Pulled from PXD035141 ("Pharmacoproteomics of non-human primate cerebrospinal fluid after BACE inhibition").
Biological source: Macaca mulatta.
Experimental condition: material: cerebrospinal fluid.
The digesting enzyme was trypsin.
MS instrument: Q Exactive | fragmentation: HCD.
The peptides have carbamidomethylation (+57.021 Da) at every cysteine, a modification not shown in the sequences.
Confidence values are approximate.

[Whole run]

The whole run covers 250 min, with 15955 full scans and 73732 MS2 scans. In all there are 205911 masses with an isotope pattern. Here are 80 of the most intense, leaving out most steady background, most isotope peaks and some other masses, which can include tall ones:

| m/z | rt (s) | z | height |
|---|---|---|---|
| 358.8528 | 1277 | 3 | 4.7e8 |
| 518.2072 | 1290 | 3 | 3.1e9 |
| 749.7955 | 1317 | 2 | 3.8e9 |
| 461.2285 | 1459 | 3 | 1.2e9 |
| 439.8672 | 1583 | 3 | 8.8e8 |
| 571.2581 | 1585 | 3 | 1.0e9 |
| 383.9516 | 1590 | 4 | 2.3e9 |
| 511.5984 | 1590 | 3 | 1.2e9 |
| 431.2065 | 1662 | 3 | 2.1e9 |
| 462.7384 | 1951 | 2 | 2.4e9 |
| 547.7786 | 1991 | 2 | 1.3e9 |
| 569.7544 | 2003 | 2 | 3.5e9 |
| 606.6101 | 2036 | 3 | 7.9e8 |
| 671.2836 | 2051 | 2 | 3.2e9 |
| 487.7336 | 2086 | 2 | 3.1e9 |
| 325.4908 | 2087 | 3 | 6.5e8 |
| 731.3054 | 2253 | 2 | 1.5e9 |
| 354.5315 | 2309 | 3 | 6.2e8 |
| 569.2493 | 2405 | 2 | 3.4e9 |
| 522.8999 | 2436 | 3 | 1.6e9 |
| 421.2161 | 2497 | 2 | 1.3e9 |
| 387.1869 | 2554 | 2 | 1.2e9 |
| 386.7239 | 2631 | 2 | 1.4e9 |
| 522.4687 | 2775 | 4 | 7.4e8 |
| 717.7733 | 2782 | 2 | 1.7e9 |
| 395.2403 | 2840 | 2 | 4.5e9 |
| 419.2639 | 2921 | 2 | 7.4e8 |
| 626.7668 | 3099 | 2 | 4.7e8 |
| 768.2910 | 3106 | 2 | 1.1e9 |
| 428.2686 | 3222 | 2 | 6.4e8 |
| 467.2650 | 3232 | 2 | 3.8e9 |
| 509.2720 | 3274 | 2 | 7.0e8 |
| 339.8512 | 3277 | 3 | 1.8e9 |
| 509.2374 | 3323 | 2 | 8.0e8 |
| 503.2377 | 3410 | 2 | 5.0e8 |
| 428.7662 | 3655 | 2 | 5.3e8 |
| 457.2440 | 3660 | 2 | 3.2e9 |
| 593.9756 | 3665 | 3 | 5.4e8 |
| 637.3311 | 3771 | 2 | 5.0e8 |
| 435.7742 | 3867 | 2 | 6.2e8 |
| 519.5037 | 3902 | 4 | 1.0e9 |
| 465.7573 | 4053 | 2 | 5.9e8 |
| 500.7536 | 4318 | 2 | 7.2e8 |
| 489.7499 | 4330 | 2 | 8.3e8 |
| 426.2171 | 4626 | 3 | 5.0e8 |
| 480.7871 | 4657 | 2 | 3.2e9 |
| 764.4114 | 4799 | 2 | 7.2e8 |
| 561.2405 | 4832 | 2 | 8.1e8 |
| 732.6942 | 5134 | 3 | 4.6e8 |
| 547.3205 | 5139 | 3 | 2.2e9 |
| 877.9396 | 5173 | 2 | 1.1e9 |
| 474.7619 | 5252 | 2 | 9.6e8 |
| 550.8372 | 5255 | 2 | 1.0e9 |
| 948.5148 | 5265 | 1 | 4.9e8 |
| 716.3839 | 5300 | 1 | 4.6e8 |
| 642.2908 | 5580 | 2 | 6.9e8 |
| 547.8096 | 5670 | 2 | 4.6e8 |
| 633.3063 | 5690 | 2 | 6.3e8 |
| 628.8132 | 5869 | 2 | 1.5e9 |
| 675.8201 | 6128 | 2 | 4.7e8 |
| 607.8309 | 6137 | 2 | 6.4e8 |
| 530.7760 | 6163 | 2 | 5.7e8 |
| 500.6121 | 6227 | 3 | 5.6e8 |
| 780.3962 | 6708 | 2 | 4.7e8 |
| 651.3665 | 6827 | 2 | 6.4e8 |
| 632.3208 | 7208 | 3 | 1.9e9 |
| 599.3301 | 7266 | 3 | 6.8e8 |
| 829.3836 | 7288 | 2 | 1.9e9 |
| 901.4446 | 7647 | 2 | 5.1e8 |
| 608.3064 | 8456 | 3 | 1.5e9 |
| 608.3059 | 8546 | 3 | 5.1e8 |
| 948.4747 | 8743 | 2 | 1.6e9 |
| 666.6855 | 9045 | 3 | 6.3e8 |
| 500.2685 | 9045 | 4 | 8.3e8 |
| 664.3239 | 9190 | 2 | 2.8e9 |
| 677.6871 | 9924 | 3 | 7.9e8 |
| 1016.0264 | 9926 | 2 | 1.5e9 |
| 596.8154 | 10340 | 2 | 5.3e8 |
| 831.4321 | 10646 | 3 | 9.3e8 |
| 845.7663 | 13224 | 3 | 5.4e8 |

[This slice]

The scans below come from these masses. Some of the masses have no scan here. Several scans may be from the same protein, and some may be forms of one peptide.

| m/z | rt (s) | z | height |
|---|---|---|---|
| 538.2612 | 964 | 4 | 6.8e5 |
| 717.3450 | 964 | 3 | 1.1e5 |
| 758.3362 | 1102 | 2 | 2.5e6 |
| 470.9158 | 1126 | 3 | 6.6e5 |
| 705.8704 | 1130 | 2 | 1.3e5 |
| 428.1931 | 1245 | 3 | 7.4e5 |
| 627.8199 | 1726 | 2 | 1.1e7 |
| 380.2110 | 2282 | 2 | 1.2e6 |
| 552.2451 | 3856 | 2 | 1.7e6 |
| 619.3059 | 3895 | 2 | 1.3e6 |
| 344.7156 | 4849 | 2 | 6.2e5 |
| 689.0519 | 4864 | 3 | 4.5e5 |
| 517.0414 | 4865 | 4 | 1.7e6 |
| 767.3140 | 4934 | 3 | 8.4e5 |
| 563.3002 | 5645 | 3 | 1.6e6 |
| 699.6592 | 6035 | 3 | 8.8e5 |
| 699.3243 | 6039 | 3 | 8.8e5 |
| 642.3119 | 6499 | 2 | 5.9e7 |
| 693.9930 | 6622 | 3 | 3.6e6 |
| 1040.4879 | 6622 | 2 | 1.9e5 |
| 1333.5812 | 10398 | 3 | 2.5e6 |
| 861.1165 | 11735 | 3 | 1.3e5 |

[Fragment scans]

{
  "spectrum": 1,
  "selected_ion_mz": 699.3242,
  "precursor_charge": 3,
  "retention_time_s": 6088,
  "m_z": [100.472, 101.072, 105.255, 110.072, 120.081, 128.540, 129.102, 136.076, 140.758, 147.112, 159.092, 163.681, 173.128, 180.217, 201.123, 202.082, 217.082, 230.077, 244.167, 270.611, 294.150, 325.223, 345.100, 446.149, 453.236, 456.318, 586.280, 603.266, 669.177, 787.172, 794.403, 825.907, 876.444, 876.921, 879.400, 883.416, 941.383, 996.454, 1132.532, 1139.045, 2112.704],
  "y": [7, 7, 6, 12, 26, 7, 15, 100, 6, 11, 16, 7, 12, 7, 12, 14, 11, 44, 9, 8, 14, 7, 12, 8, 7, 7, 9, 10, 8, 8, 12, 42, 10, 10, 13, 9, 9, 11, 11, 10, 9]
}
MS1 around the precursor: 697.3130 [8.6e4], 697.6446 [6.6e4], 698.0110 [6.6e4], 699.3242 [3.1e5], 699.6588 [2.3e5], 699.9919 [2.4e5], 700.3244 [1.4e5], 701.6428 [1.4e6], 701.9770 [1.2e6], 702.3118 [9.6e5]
Likeliest peptide: NDDTPNRQYLDEDLLM(ox)K (0.90)
From: Secretogranin-2 (SCG2, F6ZTY9)
Assignments: immonium Q 101.07, y1-H2O+ 129.10, immonium Y 136.08, y1+ 147.11, a2+ 202.08, internal DT 217.08, b2+ 230.08, y2+ 294.15, b3+ 345.10, b4+ 446.15, y4-CH4SO+ 456.32, y13++ 825.91, y14++ 876.44, y7+ 879.40

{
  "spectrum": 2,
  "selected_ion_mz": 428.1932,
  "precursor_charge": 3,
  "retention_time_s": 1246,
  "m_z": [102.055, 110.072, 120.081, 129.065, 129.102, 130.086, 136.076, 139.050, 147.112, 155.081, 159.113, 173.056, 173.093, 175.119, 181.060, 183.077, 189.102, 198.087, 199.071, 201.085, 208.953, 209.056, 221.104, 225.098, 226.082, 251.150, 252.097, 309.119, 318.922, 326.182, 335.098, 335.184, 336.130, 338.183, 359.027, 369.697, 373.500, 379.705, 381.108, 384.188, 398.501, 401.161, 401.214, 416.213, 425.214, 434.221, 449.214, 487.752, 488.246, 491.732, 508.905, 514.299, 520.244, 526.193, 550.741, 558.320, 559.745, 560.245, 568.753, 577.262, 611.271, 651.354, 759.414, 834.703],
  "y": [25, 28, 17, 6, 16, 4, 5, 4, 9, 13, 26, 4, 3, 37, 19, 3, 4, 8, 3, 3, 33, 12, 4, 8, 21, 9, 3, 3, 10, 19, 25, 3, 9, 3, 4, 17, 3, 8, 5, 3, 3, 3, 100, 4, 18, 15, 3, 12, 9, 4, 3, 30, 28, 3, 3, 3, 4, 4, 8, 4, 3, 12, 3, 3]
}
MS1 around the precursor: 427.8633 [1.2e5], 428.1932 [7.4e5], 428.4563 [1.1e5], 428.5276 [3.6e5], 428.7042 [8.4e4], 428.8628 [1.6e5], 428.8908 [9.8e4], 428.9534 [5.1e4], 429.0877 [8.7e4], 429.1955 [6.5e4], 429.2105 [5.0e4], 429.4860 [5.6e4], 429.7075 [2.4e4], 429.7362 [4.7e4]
Likeliest peptide: ENGDESHLPER (0.99)
From: Secretogranin-2 (SCG2, F6ZTY9)
Assignments: a1+ 102.06, immonium H 110.07, internal GD 173.06, y1+ 175.12, internal SH 225.10, b2-H2O+ 226.08, internal HL 251.15, y5++ 326.18, internal SHL 338.18, y6++ 369.70, y3-NH3+ 384.19, y3+ 401.21, y7-H2O++ 425.21, y7++ 434.22, y8++ 491.73, y4+ 514.30, y9++ 520.24, y10-NH3++ 568.75, y10++ 577.26, y5+ 651.35

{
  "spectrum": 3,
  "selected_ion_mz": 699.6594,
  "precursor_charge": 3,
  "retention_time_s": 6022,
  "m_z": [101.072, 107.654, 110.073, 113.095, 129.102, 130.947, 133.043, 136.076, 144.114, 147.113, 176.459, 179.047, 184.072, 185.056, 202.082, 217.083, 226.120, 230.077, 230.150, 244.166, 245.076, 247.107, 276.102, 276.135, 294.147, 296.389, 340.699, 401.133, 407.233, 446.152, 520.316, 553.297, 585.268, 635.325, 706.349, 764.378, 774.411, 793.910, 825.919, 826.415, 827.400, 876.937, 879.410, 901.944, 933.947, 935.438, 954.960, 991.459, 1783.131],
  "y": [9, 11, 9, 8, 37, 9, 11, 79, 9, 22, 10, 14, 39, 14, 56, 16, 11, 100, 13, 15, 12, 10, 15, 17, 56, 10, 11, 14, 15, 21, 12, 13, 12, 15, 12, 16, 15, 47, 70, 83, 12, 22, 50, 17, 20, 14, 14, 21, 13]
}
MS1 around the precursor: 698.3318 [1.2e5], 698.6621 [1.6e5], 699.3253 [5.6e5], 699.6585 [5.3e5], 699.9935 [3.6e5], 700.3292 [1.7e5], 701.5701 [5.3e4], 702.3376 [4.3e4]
Likeliest peptide: NDDTPNRQYLDEDLLM(ox)K with an M+1 precursor (0.99)
From: Secretogranin-2 (SCG2, F6ZTY9)
Assignments: immonium Q 101.07, y1-H2O+ 129.10, immonium Y 136.08, y1+ 147.11, a2+ 202.08, internal DT 217.08, b2+ 230.08, y2-CH4SO+ 230.15, internal DE 245.08, y2-H2O+ 276.14, y2+ 294.15, y3+ 407.23, b4+ 446.15, y4+ 520.32, y6+ 764.38, y13-CH4SO++ 793.91, y13++ 825.92, y13++ M+1 826.42, y7+ 879.41, y15-CH4SO++ 901.94, y15++ 933.95, y16++ 991.46

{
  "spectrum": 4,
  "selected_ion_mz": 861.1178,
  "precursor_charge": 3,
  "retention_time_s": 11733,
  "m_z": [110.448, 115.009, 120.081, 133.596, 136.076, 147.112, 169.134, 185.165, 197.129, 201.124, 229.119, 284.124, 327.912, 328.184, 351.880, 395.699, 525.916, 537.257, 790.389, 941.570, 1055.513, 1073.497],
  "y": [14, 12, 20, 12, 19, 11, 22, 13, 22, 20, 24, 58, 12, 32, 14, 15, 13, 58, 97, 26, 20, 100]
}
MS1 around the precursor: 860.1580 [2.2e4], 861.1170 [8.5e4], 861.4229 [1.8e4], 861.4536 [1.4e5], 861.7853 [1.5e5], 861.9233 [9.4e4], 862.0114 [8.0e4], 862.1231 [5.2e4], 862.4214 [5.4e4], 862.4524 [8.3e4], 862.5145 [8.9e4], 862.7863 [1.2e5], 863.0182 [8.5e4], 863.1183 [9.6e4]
Likeliest peptide: DIVMIQTPLSLPVTPGEPASISCR (0.60) / something unlisted (0.40)
From: a variant or close relative of Immunoglobulin V-set domain-containing protein (A0A5F7ZYZ1), if the peptide is right
Assignments: internal PV-CO 169.13, internal PV 197.13, a2+ 201.12, b2+ 229.12, internal PGE 284.12, b3+ 328.18, y7++ 395.70, y10++ 537.26, y7+ 790.39, y10+ 1073.50

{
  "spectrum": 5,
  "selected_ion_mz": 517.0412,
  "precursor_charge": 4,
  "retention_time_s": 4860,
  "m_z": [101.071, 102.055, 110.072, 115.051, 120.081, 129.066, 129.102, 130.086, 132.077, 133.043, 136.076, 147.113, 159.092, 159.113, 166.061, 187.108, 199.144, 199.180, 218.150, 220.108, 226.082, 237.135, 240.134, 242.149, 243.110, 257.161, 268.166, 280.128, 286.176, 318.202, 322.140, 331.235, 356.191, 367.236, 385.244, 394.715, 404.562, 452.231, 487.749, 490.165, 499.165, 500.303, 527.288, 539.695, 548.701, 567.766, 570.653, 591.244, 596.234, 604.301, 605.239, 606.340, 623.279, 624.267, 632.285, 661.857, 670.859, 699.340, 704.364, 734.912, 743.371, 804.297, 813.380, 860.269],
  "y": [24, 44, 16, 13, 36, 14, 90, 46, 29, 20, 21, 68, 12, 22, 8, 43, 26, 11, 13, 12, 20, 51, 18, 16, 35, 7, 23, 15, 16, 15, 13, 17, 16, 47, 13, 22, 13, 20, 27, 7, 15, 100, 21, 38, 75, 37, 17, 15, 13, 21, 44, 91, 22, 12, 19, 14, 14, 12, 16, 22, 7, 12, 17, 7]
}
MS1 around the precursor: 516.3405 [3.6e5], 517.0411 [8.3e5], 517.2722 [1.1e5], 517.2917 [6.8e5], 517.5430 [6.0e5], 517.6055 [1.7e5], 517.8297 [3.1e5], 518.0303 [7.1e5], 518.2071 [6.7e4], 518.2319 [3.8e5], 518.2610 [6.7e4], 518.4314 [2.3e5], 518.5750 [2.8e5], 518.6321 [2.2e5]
Likeliest peptide: NQLLQKEPDLRLENVQK (0.90)
From: Secretogranin-2 (SCG2, F6ZTY9)
Assignments: immonium Q 101.07, immonium E 102.06, y1-H2O+ 129.10, y1-NH3+ 130.09, y1+ 147.11, b2-NH3+ 226.08, b2+ 243.11, y2-H2O+ 257.16, b3+ 356.19, y10+++ 404.56, y8++ 500.30, y14+++ 570.65, y10++ 606.34, y11-H2O++ 661.86, y11++ 670.86, y12++ 734.91

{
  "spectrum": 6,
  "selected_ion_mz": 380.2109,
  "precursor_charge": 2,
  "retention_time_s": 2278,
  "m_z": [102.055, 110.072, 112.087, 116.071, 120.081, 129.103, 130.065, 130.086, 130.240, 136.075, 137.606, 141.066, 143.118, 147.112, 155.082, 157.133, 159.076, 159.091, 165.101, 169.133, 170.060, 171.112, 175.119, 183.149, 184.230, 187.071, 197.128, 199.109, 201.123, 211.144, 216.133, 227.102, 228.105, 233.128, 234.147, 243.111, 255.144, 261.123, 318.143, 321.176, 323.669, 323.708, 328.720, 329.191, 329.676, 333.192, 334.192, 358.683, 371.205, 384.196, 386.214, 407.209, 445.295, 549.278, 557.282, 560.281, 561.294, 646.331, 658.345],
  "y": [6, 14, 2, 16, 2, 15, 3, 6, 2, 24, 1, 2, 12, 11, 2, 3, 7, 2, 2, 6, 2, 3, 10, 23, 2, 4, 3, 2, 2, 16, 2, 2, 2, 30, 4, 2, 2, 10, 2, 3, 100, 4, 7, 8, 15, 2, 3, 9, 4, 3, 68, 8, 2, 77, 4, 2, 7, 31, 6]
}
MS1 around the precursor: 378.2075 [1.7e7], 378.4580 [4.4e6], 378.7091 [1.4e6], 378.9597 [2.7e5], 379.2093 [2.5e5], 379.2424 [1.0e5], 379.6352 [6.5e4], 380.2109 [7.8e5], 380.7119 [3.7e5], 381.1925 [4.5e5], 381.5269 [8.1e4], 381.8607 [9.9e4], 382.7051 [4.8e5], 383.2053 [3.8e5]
Likeliest peptide: LPYGPGR (0.99)
From: Secretogranin-2 (SCG2, F6ZTY9)
Assignments: immonium R-NH3 112.09, immonium Y 136.08, internal GP 155.08, y1+ 175.12, a2+ 183.15, b2+ 211.14, internal PY-CO 233.13, internal PY 261.12, internal PYG 318.14, y6++ 323.67, y3+ 329.19, prec-H2O++ 371.21, y4+ 386.21, y5+ 549.28, y6+ 646.33

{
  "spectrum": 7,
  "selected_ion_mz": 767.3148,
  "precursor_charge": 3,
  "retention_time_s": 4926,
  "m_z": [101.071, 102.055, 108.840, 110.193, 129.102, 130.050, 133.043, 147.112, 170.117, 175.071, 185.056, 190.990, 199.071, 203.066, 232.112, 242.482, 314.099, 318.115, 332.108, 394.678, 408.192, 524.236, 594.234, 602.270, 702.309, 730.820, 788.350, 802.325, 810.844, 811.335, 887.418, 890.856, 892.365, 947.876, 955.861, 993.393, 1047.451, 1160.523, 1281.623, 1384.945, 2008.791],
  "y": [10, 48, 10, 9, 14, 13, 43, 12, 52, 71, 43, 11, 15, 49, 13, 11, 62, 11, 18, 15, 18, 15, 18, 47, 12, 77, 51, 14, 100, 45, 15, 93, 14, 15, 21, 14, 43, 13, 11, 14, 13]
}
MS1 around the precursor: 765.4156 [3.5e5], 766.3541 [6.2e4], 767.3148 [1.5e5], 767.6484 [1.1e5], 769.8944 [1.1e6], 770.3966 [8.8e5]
Likeliest peptide: not identified

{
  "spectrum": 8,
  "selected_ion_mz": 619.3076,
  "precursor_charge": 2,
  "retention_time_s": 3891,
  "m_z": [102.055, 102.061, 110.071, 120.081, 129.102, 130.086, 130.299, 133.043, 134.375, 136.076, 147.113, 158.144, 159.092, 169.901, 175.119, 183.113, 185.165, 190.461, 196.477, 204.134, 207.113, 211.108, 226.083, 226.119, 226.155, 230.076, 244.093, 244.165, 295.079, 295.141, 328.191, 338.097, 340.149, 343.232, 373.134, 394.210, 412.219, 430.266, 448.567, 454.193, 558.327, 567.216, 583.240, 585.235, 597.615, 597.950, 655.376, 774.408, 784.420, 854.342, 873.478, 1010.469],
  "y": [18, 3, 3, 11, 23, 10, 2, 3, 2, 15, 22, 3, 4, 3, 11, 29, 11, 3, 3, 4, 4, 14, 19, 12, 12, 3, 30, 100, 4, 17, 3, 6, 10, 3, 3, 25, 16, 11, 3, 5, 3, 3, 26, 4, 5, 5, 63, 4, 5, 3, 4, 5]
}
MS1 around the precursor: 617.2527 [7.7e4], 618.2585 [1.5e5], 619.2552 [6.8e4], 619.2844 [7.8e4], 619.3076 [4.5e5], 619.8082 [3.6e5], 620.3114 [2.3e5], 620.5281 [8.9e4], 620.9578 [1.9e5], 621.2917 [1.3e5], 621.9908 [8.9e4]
Likeliest peptide: (pyro)-QVENEPQSVPK (0.99)
From: Secretogranin-2 (SCG2, F6ZTY9)
Assignments: immonium E 102.06, y1-H2O+ 129.10, y1-NH3+ 130.09, y1+ 147.11, a2+ 183.11, b2+ 211.11, internal EN-H2O 226.08, internal PQ 226.12, y2-H2O+ 226.16, internal EN 244.09, y2+ 244.17, y6++ 328.19, b3+ 340.15, y3+ 343.23, internal ENE 373.13, internal PQSV 412.22, y4+ 430.27, b4+ 454.19, y5+ 558.33, b5+ 583.24, y6+ 655.38, y7+ 784.42, y9-NH3+ 1010.47

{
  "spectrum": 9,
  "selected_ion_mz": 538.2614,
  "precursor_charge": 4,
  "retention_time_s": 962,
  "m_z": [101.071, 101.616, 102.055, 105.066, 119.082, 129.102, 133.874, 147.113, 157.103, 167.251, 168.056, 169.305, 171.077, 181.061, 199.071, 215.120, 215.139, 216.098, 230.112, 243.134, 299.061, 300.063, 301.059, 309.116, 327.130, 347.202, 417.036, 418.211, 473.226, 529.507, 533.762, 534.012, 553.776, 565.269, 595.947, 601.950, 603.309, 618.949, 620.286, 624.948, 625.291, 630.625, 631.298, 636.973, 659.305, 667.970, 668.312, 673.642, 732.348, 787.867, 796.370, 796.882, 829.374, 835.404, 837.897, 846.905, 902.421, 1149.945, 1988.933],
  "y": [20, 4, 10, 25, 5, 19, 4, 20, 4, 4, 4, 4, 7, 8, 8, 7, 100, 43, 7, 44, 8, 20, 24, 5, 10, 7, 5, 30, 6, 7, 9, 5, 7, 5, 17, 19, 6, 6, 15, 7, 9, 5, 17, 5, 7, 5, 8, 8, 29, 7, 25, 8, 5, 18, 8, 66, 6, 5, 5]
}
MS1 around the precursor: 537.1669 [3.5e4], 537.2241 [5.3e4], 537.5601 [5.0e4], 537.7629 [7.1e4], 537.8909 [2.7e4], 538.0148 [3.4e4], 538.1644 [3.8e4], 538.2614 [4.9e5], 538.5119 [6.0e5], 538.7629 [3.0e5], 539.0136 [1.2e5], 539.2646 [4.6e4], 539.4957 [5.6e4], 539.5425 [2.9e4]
Likeliest peptide: IESQTQEEVRDSKENTEK (0.99)
From: Secretogranin-2 (SCG2, F6ZTY9)
Assignments: immonium Q 101.07, immonium E 102.06, y1-H2O+ 129.10, y1+ 147.11, a2+ 215.14, internal SQ 216.10, internal QT 230.11, b2+ 243.13, y7++ 418.21, prec-H2O++++ 533.76, prec-H2O++++ M+1 534.01, y9++ 553.78, y10++ 603.31, y5+ 620.29, y12++ 732.35, y13-NH3++ 787.87, y13++ 796.37, y7+ 835.40, y14-H2O++ 837.90, y14++ 846.91, y15-NH3++ 902.42

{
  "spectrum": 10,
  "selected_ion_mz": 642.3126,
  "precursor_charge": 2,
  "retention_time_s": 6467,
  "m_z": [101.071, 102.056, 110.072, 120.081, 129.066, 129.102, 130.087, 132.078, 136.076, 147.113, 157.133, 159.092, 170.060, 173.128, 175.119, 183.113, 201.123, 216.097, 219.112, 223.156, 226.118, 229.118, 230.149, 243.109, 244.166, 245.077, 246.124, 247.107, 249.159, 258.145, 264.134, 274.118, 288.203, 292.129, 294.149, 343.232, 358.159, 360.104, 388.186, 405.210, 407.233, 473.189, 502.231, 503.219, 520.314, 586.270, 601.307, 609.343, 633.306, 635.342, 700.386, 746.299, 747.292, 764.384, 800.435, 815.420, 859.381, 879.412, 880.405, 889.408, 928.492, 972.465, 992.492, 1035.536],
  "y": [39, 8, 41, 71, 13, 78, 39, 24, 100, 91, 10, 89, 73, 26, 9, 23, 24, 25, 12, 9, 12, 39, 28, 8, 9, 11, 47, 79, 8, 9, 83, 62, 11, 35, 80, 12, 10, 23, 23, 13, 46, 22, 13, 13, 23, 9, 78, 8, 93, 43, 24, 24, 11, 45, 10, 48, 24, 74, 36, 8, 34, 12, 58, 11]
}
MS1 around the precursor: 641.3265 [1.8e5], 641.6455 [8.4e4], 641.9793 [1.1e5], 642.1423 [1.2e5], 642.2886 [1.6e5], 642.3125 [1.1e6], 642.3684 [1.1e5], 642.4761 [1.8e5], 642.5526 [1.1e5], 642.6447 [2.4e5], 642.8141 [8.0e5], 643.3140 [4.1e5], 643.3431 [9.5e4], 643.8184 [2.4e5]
Relative to scan 1, the neutral mass is about 812.34 Da lighter. Shared peaks include that scan's y1+, y2+ and y7+.
Likeliest peptide: QYLDEDLLM(ox)K (0.99)
From: Secretogranin-2 (SCG2, F6ZTY9)
Assignments: a1+ 101.07, immonium E 102.06, y1-H2O+ 129.10, y1-NH3+ 130.09, immonium Y 136.08, y1+ 147.11, internal LD-CO 201.12, internal LD 229.12, y2-CH4SO+ 230.15, internal DE 245.08, a2+ 264.13, b2-H2O+ 274.12, b2+ 292.13, y2+ 294.15, y3-CH4SO+ 343.23, internal LDE 358.16, internal DED 360.10, b3-NH3+ 388.19, b3+ 405.21, y3+ 407.23, internal LDED 473.19, b4-H2O+ 502.23, b4-NH3+ 503.22, y4+ 520.31, prec-H2O++ 633.31, y5+ 635.34, y6-CH4SO+ 700.39, b6-H2O+ 746.30, b6-NH3+ 747.29, y6+ 764.38, b7-H2O+ 859.38, y7+ 879.41, y8-CH4SO+ 928.49, b8-H2O+ 972.47, y8+ 992.49

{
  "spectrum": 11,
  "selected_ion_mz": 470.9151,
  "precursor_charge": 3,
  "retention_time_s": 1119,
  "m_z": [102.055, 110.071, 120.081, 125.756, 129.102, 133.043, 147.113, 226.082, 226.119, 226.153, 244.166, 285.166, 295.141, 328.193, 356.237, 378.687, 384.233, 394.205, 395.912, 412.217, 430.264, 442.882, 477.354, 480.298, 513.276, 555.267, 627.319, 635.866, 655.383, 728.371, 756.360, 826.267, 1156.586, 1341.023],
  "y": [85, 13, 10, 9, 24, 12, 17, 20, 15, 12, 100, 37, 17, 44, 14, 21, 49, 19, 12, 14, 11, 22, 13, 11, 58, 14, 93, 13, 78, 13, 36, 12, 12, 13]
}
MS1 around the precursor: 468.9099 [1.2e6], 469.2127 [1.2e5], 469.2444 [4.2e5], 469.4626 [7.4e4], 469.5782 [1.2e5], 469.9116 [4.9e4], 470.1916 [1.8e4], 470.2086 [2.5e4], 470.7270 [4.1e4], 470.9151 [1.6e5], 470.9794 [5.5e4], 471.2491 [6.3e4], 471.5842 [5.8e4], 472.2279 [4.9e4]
Against scan 8, this peptide measures about 173.12 Da heavier. Shared peaks include scan 8's y1+, y2+, y4+, y6+ and y6++. Moved by the same mass: that scan's b2+ to 384.23 (b3+ here), b3+ to 513.28 (b4+ here), b4+ to 627.32 (b5+ here), b5+ to 756.36 (b6+ here).
Likeliest peptide: RQVENEPQSVPK (0.99)
From: Secretogranin-2 (SCG2, F6ZTY9)
Assignments: immonium E 102.06, y1-H2O+ 129.10, y1+ 147.11, internal PQ 226.12, y2-H2O+ 226.15, y2+ 244.17, b2+ 285.17, y6++ 328.19, a3+ 356.24, b6++ 378.69, b3+ 384.23, internal PQSV 412.22, y4+ 430.26, b4+ 513.28, b5+ 627.32, y6+ 655.38, a6+ 728.37, b6+ 756.36

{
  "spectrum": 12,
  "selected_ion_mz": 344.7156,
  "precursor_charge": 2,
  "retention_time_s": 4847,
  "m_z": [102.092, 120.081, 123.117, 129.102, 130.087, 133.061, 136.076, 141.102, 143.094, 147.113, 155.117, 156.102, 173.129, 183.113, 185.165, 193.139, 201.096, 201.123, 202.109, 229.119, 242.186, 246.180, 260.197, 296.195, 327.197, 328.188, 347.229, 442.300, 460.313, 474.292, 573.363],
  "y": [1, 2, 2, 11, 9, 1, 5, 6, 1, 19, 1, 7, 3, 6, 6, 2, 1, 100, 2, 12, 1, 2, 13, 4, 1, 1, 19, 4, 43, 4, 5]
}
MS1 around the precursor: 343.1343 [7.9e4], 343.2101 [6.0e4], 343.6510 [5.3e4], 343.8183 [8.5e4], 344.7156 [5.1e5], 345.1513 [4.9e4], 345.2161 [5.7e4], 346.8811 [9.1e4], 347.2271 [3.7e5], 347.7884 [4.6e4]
Likeliest peptide: unknown

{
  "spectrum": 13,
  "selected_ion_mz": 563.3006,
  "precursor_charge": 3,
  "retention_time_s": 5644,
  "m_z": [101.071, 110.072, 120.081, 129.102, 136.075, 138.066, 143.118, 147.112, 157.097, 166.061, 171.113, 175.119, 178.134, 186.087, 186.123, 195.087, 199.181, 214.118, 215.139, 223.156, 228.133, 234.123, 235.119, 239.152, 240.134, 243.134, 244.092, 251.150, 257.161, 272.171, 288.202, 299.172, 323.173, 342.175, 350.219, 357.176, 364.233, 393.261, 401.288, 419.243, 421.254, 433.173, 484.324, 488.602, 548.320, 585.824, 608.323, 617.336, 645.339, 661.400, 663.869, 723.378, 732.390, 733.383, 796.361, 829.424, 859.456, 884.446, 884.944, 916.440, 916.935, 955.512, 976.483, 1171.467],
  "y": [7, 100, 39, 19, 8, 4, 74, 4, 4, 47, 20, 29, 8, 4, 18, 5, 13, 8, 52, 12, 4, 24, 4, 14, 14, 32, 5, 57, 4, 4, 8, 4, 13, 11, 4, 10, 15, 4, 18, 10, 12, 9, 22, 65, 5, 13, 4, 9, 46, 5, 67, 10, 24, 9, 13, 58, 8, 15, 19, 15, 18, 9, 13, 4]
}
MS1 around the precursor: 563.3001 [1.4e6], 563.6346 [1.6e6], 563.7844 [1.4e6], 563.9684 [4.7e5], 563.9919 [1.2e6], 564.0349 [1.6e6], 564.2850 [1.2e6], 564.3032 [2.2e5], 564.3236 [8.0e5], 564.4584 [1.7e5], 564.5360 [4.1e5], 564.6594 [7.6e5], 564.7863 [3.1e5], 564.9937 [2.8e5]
Likeliest peptide: LENVQKFPSPEMIR (0.99)
From: Secretogranin-2 (SCG2, F6ZTY9)
Assignments: immonium Q 101.07, immonium F 120.08, y1+ 175.12, a2+ 215.14, b2+ 243.13, y2+ 288.20, y5++ 323.17, internal NVQ 342.18, b3+ 357.18, y3+ 419.24, y5+ 645.34, y12++ 723.38, y7+ 829.42, y8+ 976.48

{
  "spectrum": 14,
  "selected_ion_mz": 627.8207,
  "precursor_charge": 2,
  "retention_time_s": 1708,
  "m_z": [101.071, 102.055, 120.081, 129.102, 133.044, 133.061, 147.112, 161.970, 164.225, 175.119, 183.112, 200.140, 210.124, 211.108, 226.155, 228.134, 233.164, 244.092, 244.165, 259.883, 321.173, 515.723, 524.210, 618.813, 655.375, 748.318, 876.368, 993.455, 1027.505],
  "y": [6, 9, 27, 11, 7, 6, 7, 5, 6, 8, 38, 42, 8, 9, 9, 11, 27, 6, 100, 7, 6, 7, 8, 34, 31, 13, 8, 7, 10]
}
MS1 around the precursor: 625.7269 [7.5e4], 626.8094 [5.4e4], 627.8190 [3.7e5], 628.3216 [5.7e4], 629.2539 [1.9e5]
Relative to scan 8, this peptide measures about 17.03 Da heavier. The peaks in common include that scan's y1+, y2+ and y6+. Moved by the same mass: scan 8's b2+ to 228.13.
Likeliest peptide: QVENEPQSVPK (0.90)
From: Secretogranin-2 (SCG2, F6ZTY9)
Assignments: a1+ 101.07, immonium E 102.06, y1-H2O+ 129.10, y1+ 147.11, a2+ 200.14, b2-H2O+ 210.12, b2-NH3+ 211.11, y2-H2O+ 226.16, b2+ 228.13, internal EN 244.09, y2+ 244.17, prec-H2O++ 618.81, y6+ 655.38, b9-H2O+ 993.46, y9+ 1027.51

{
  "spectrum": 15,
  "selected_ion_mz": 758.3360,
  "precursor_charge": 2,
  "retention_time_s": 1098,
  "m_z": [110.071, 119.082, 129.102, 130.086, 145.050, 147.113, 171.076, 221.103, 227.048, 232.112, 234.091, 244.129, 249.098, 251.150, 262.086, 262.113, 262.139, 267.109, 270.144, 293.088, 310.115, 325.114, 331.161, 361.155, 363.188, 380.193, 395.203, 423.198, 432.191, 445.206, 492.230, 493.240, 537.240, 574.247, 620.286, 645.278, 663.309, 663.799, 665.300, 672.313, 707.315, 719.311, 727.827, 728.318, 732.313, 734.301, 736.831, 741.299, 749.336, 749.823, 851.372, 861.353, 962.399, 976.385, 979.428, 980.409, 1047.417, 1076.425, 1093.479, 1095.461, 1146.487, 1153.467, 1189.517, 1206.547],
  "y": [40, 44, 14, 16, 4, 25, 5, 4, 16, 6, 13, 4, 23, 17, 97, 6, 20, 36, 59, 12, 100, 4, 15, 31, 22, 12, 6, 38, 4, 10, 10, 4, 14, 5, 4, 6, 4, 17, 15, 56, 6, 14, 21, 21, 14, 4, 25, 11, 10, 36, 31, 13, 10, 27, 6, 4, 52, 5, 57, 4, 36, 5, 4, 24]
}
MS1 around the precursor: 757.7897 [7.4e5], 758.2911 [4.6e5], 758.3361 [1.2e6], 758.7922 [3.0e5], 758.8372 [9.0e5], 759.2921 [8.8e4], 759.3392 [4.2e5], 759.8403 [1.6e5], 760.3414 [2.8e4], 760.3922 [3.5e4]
Likeliest peptide: (carb)-EHLNQGSSQETDK (0.85) / something unlisted (0.15)
From: Secretogranin-2 (SCG2, F6ZTY9)
Assignments: immonium H 110.07, y1-H2O+ 129.10, y1-NH3+ 130.09, y1+ 147.11, y2-H2O+ 244.13, internal HL 251.15, y2+ 262.14, b2+ 310.12, y3+ 363.19, a3+ 395.20, b3+ 423.20, y4+ 492.23, b4+ 537.24, y5+ 620.29, y12-H2O++ 663.31, y12-NH3++ 663.80, b5+ 665.30, y12++ 672.31, y6+ 707.32, prec-H2O++ 749.34, prec-NH3++ 749.82, y8+ 851.37, y9-NH3+ 962.40, y9+ 979.43, y10+ 1093.48, y11-NH3+ 1189.52, y11+ 1206.55

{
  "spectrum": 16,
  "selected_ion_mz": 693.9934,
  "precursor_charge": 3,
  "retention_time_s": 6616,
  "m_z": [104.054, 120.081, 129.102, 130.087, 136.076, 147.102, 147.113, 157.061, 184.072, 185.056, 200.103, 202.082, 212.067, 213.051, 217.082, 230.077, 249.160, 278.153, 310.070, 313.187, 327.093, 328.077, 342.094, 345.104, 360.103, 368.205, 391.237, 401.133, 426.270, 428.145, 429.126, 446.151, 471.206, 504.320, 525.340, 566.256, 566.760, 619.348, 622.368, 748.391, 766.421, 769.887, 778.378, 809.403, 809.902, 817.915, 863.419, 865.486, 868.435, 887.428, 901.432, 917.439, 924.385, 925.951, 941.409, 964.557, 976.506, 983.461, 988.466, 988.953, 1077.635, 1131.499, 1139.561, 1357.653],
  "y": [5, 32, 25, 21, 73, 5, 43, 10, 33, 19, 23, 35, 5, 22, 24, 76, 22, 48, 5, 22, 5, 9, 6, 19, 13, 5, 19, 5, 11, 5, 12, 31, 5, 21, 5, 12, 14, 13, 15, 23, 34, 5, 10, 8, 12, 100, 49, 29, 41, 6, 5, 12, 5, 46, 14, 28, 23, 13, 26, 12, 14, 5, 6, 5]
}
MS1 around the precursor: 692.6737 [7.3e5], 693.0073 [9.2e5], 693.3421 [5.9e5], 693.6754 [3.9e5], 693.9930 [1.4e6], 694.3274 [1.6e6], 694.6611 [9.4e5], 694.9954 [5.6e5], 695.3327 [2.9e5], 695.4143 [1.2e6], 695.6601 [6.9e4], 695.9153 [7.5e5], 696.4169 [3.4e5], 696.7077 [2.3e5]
Compared with scan 1, the neutral mass is about 15.99 Da lighter. Shared peaks include that scan's b2+, b3+, b4+ and y1+. Shifted by that mass, divided by the ion's charge: that scan's y2+ to 278.15, y7+ to 863.42, y13++ to 817.92, y14++ to 868.44.
Likeliest peptide: NDDTPNRQYLDEDLLMK (0.99)
From: Secretogranin-2 (SCG2, F6ZTY9)
Assignments: immonium M 104.05, y1-H2O+ 129.10, y1-NH3+ 130.09, immonium Y 136.08, y1+ 147.11, a2+ 202.08, b2-H2O+ 212.07, b2-NH3+ 213.05, internal DT 217.08, b2+ 230.08, y2+ 278.15, b3-H2O+ 327.09, b3-NH3+ 328.08, internal DED-H2O 342.09, b3+ 345.10, internal DED 360.10, internal PNR 368.21, y3+ 391.24, b4-H2O+ 428.15, b4-NH3+ 429.13, b4+ 446.15, b8++ 471.21, y4+ 504.32, y5+ 619.35, y6+ 748.39, y13-NH3++ 809.40, y13-NH3++ M+1 809.90, y13++ 817.92, y7+ 863.42, y14++ 868.44, y15-NH3++ 917.44, b8-NH3+ 924.39, y15++ 925.95, b8+ 941.41, y8+ 976.51, y16++ 983.46, y9+ 1139.56

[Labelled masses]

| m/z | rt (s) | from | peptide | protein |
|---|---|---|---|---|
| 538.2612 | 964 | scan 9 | IESQTQEEVRDSKENTEK | SCG2 |
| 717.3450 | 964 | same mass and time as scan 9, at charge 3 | IESQTQEEVRDSKENTEK | SCG2 |
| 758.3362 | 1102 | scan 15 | (carb)-EHLNQGSSQETDK | SCG2 |
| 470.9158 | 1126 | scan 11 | RQVENEPQSVPK | SCG2 |
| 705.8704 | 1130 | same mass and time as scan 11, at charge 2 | RQVENEPQSVPK | SCG2 |
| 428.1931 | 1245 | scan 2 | ENGDESHLPER | SCG2 |
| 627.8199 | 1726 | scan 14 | QVENEPQSVPK | SCG2 |
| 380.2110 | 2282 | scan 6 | LPYGPGR | SCG2 |
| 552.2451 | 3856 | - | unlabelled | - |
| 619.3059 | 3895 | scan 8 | (pyro)-QVENEPQSVPK | SCG2 |
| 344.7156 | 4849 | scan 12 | unlabelled | - |
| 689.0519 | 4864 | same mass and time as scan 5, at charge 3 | NQLLQKEPDLRLENVQK | SCG2 |
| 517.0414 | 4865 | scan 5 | NQLLQKEPDLRLENVQK | SCG2 |
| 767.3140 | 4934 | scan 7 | unlabelled | - |
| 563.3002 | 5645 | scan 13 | LENVQKFPSPEMIR | SCG2 |
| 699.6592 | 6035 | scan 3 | NDDTPNRQYLDEDLLM(ox)K with an M+1 precursor | SCG2 |
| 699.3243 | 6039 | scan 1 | NDDTPNRQYLDEDLLM(ox)K | SCG2 |
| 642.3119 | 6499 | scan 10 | QYLDEDLLM(ox)K | SCG2 |
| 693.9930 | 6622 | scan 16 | NDDTPNRQYLDEDLLMK | SCG2 |
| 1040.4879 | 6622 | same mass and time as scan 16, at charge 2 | NDDTPNRQYLDEDLLMK | SCG2 |
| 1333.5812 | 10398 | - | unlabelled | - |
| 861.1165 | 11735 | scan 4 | DIVMIQTPLSLPVTPGEPASISCR (uncertain) | a variant or close relative of Immunoglobulin V-set domain-containing protein (A0A5F7ZYZ1), if the peptide is right |

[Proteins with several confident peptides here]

- Scans 1, 2, 3, 5, 6, 8, 9, 10, 11, 13, 14, 15 and 16: 10 peptides of Secretogranin-2 (SCG2, F6ZTY9). These scans cover residues 33-57, 92-102, 119-130, 257-274, 466-472, 549-561 and 576-592 of its 617 residues.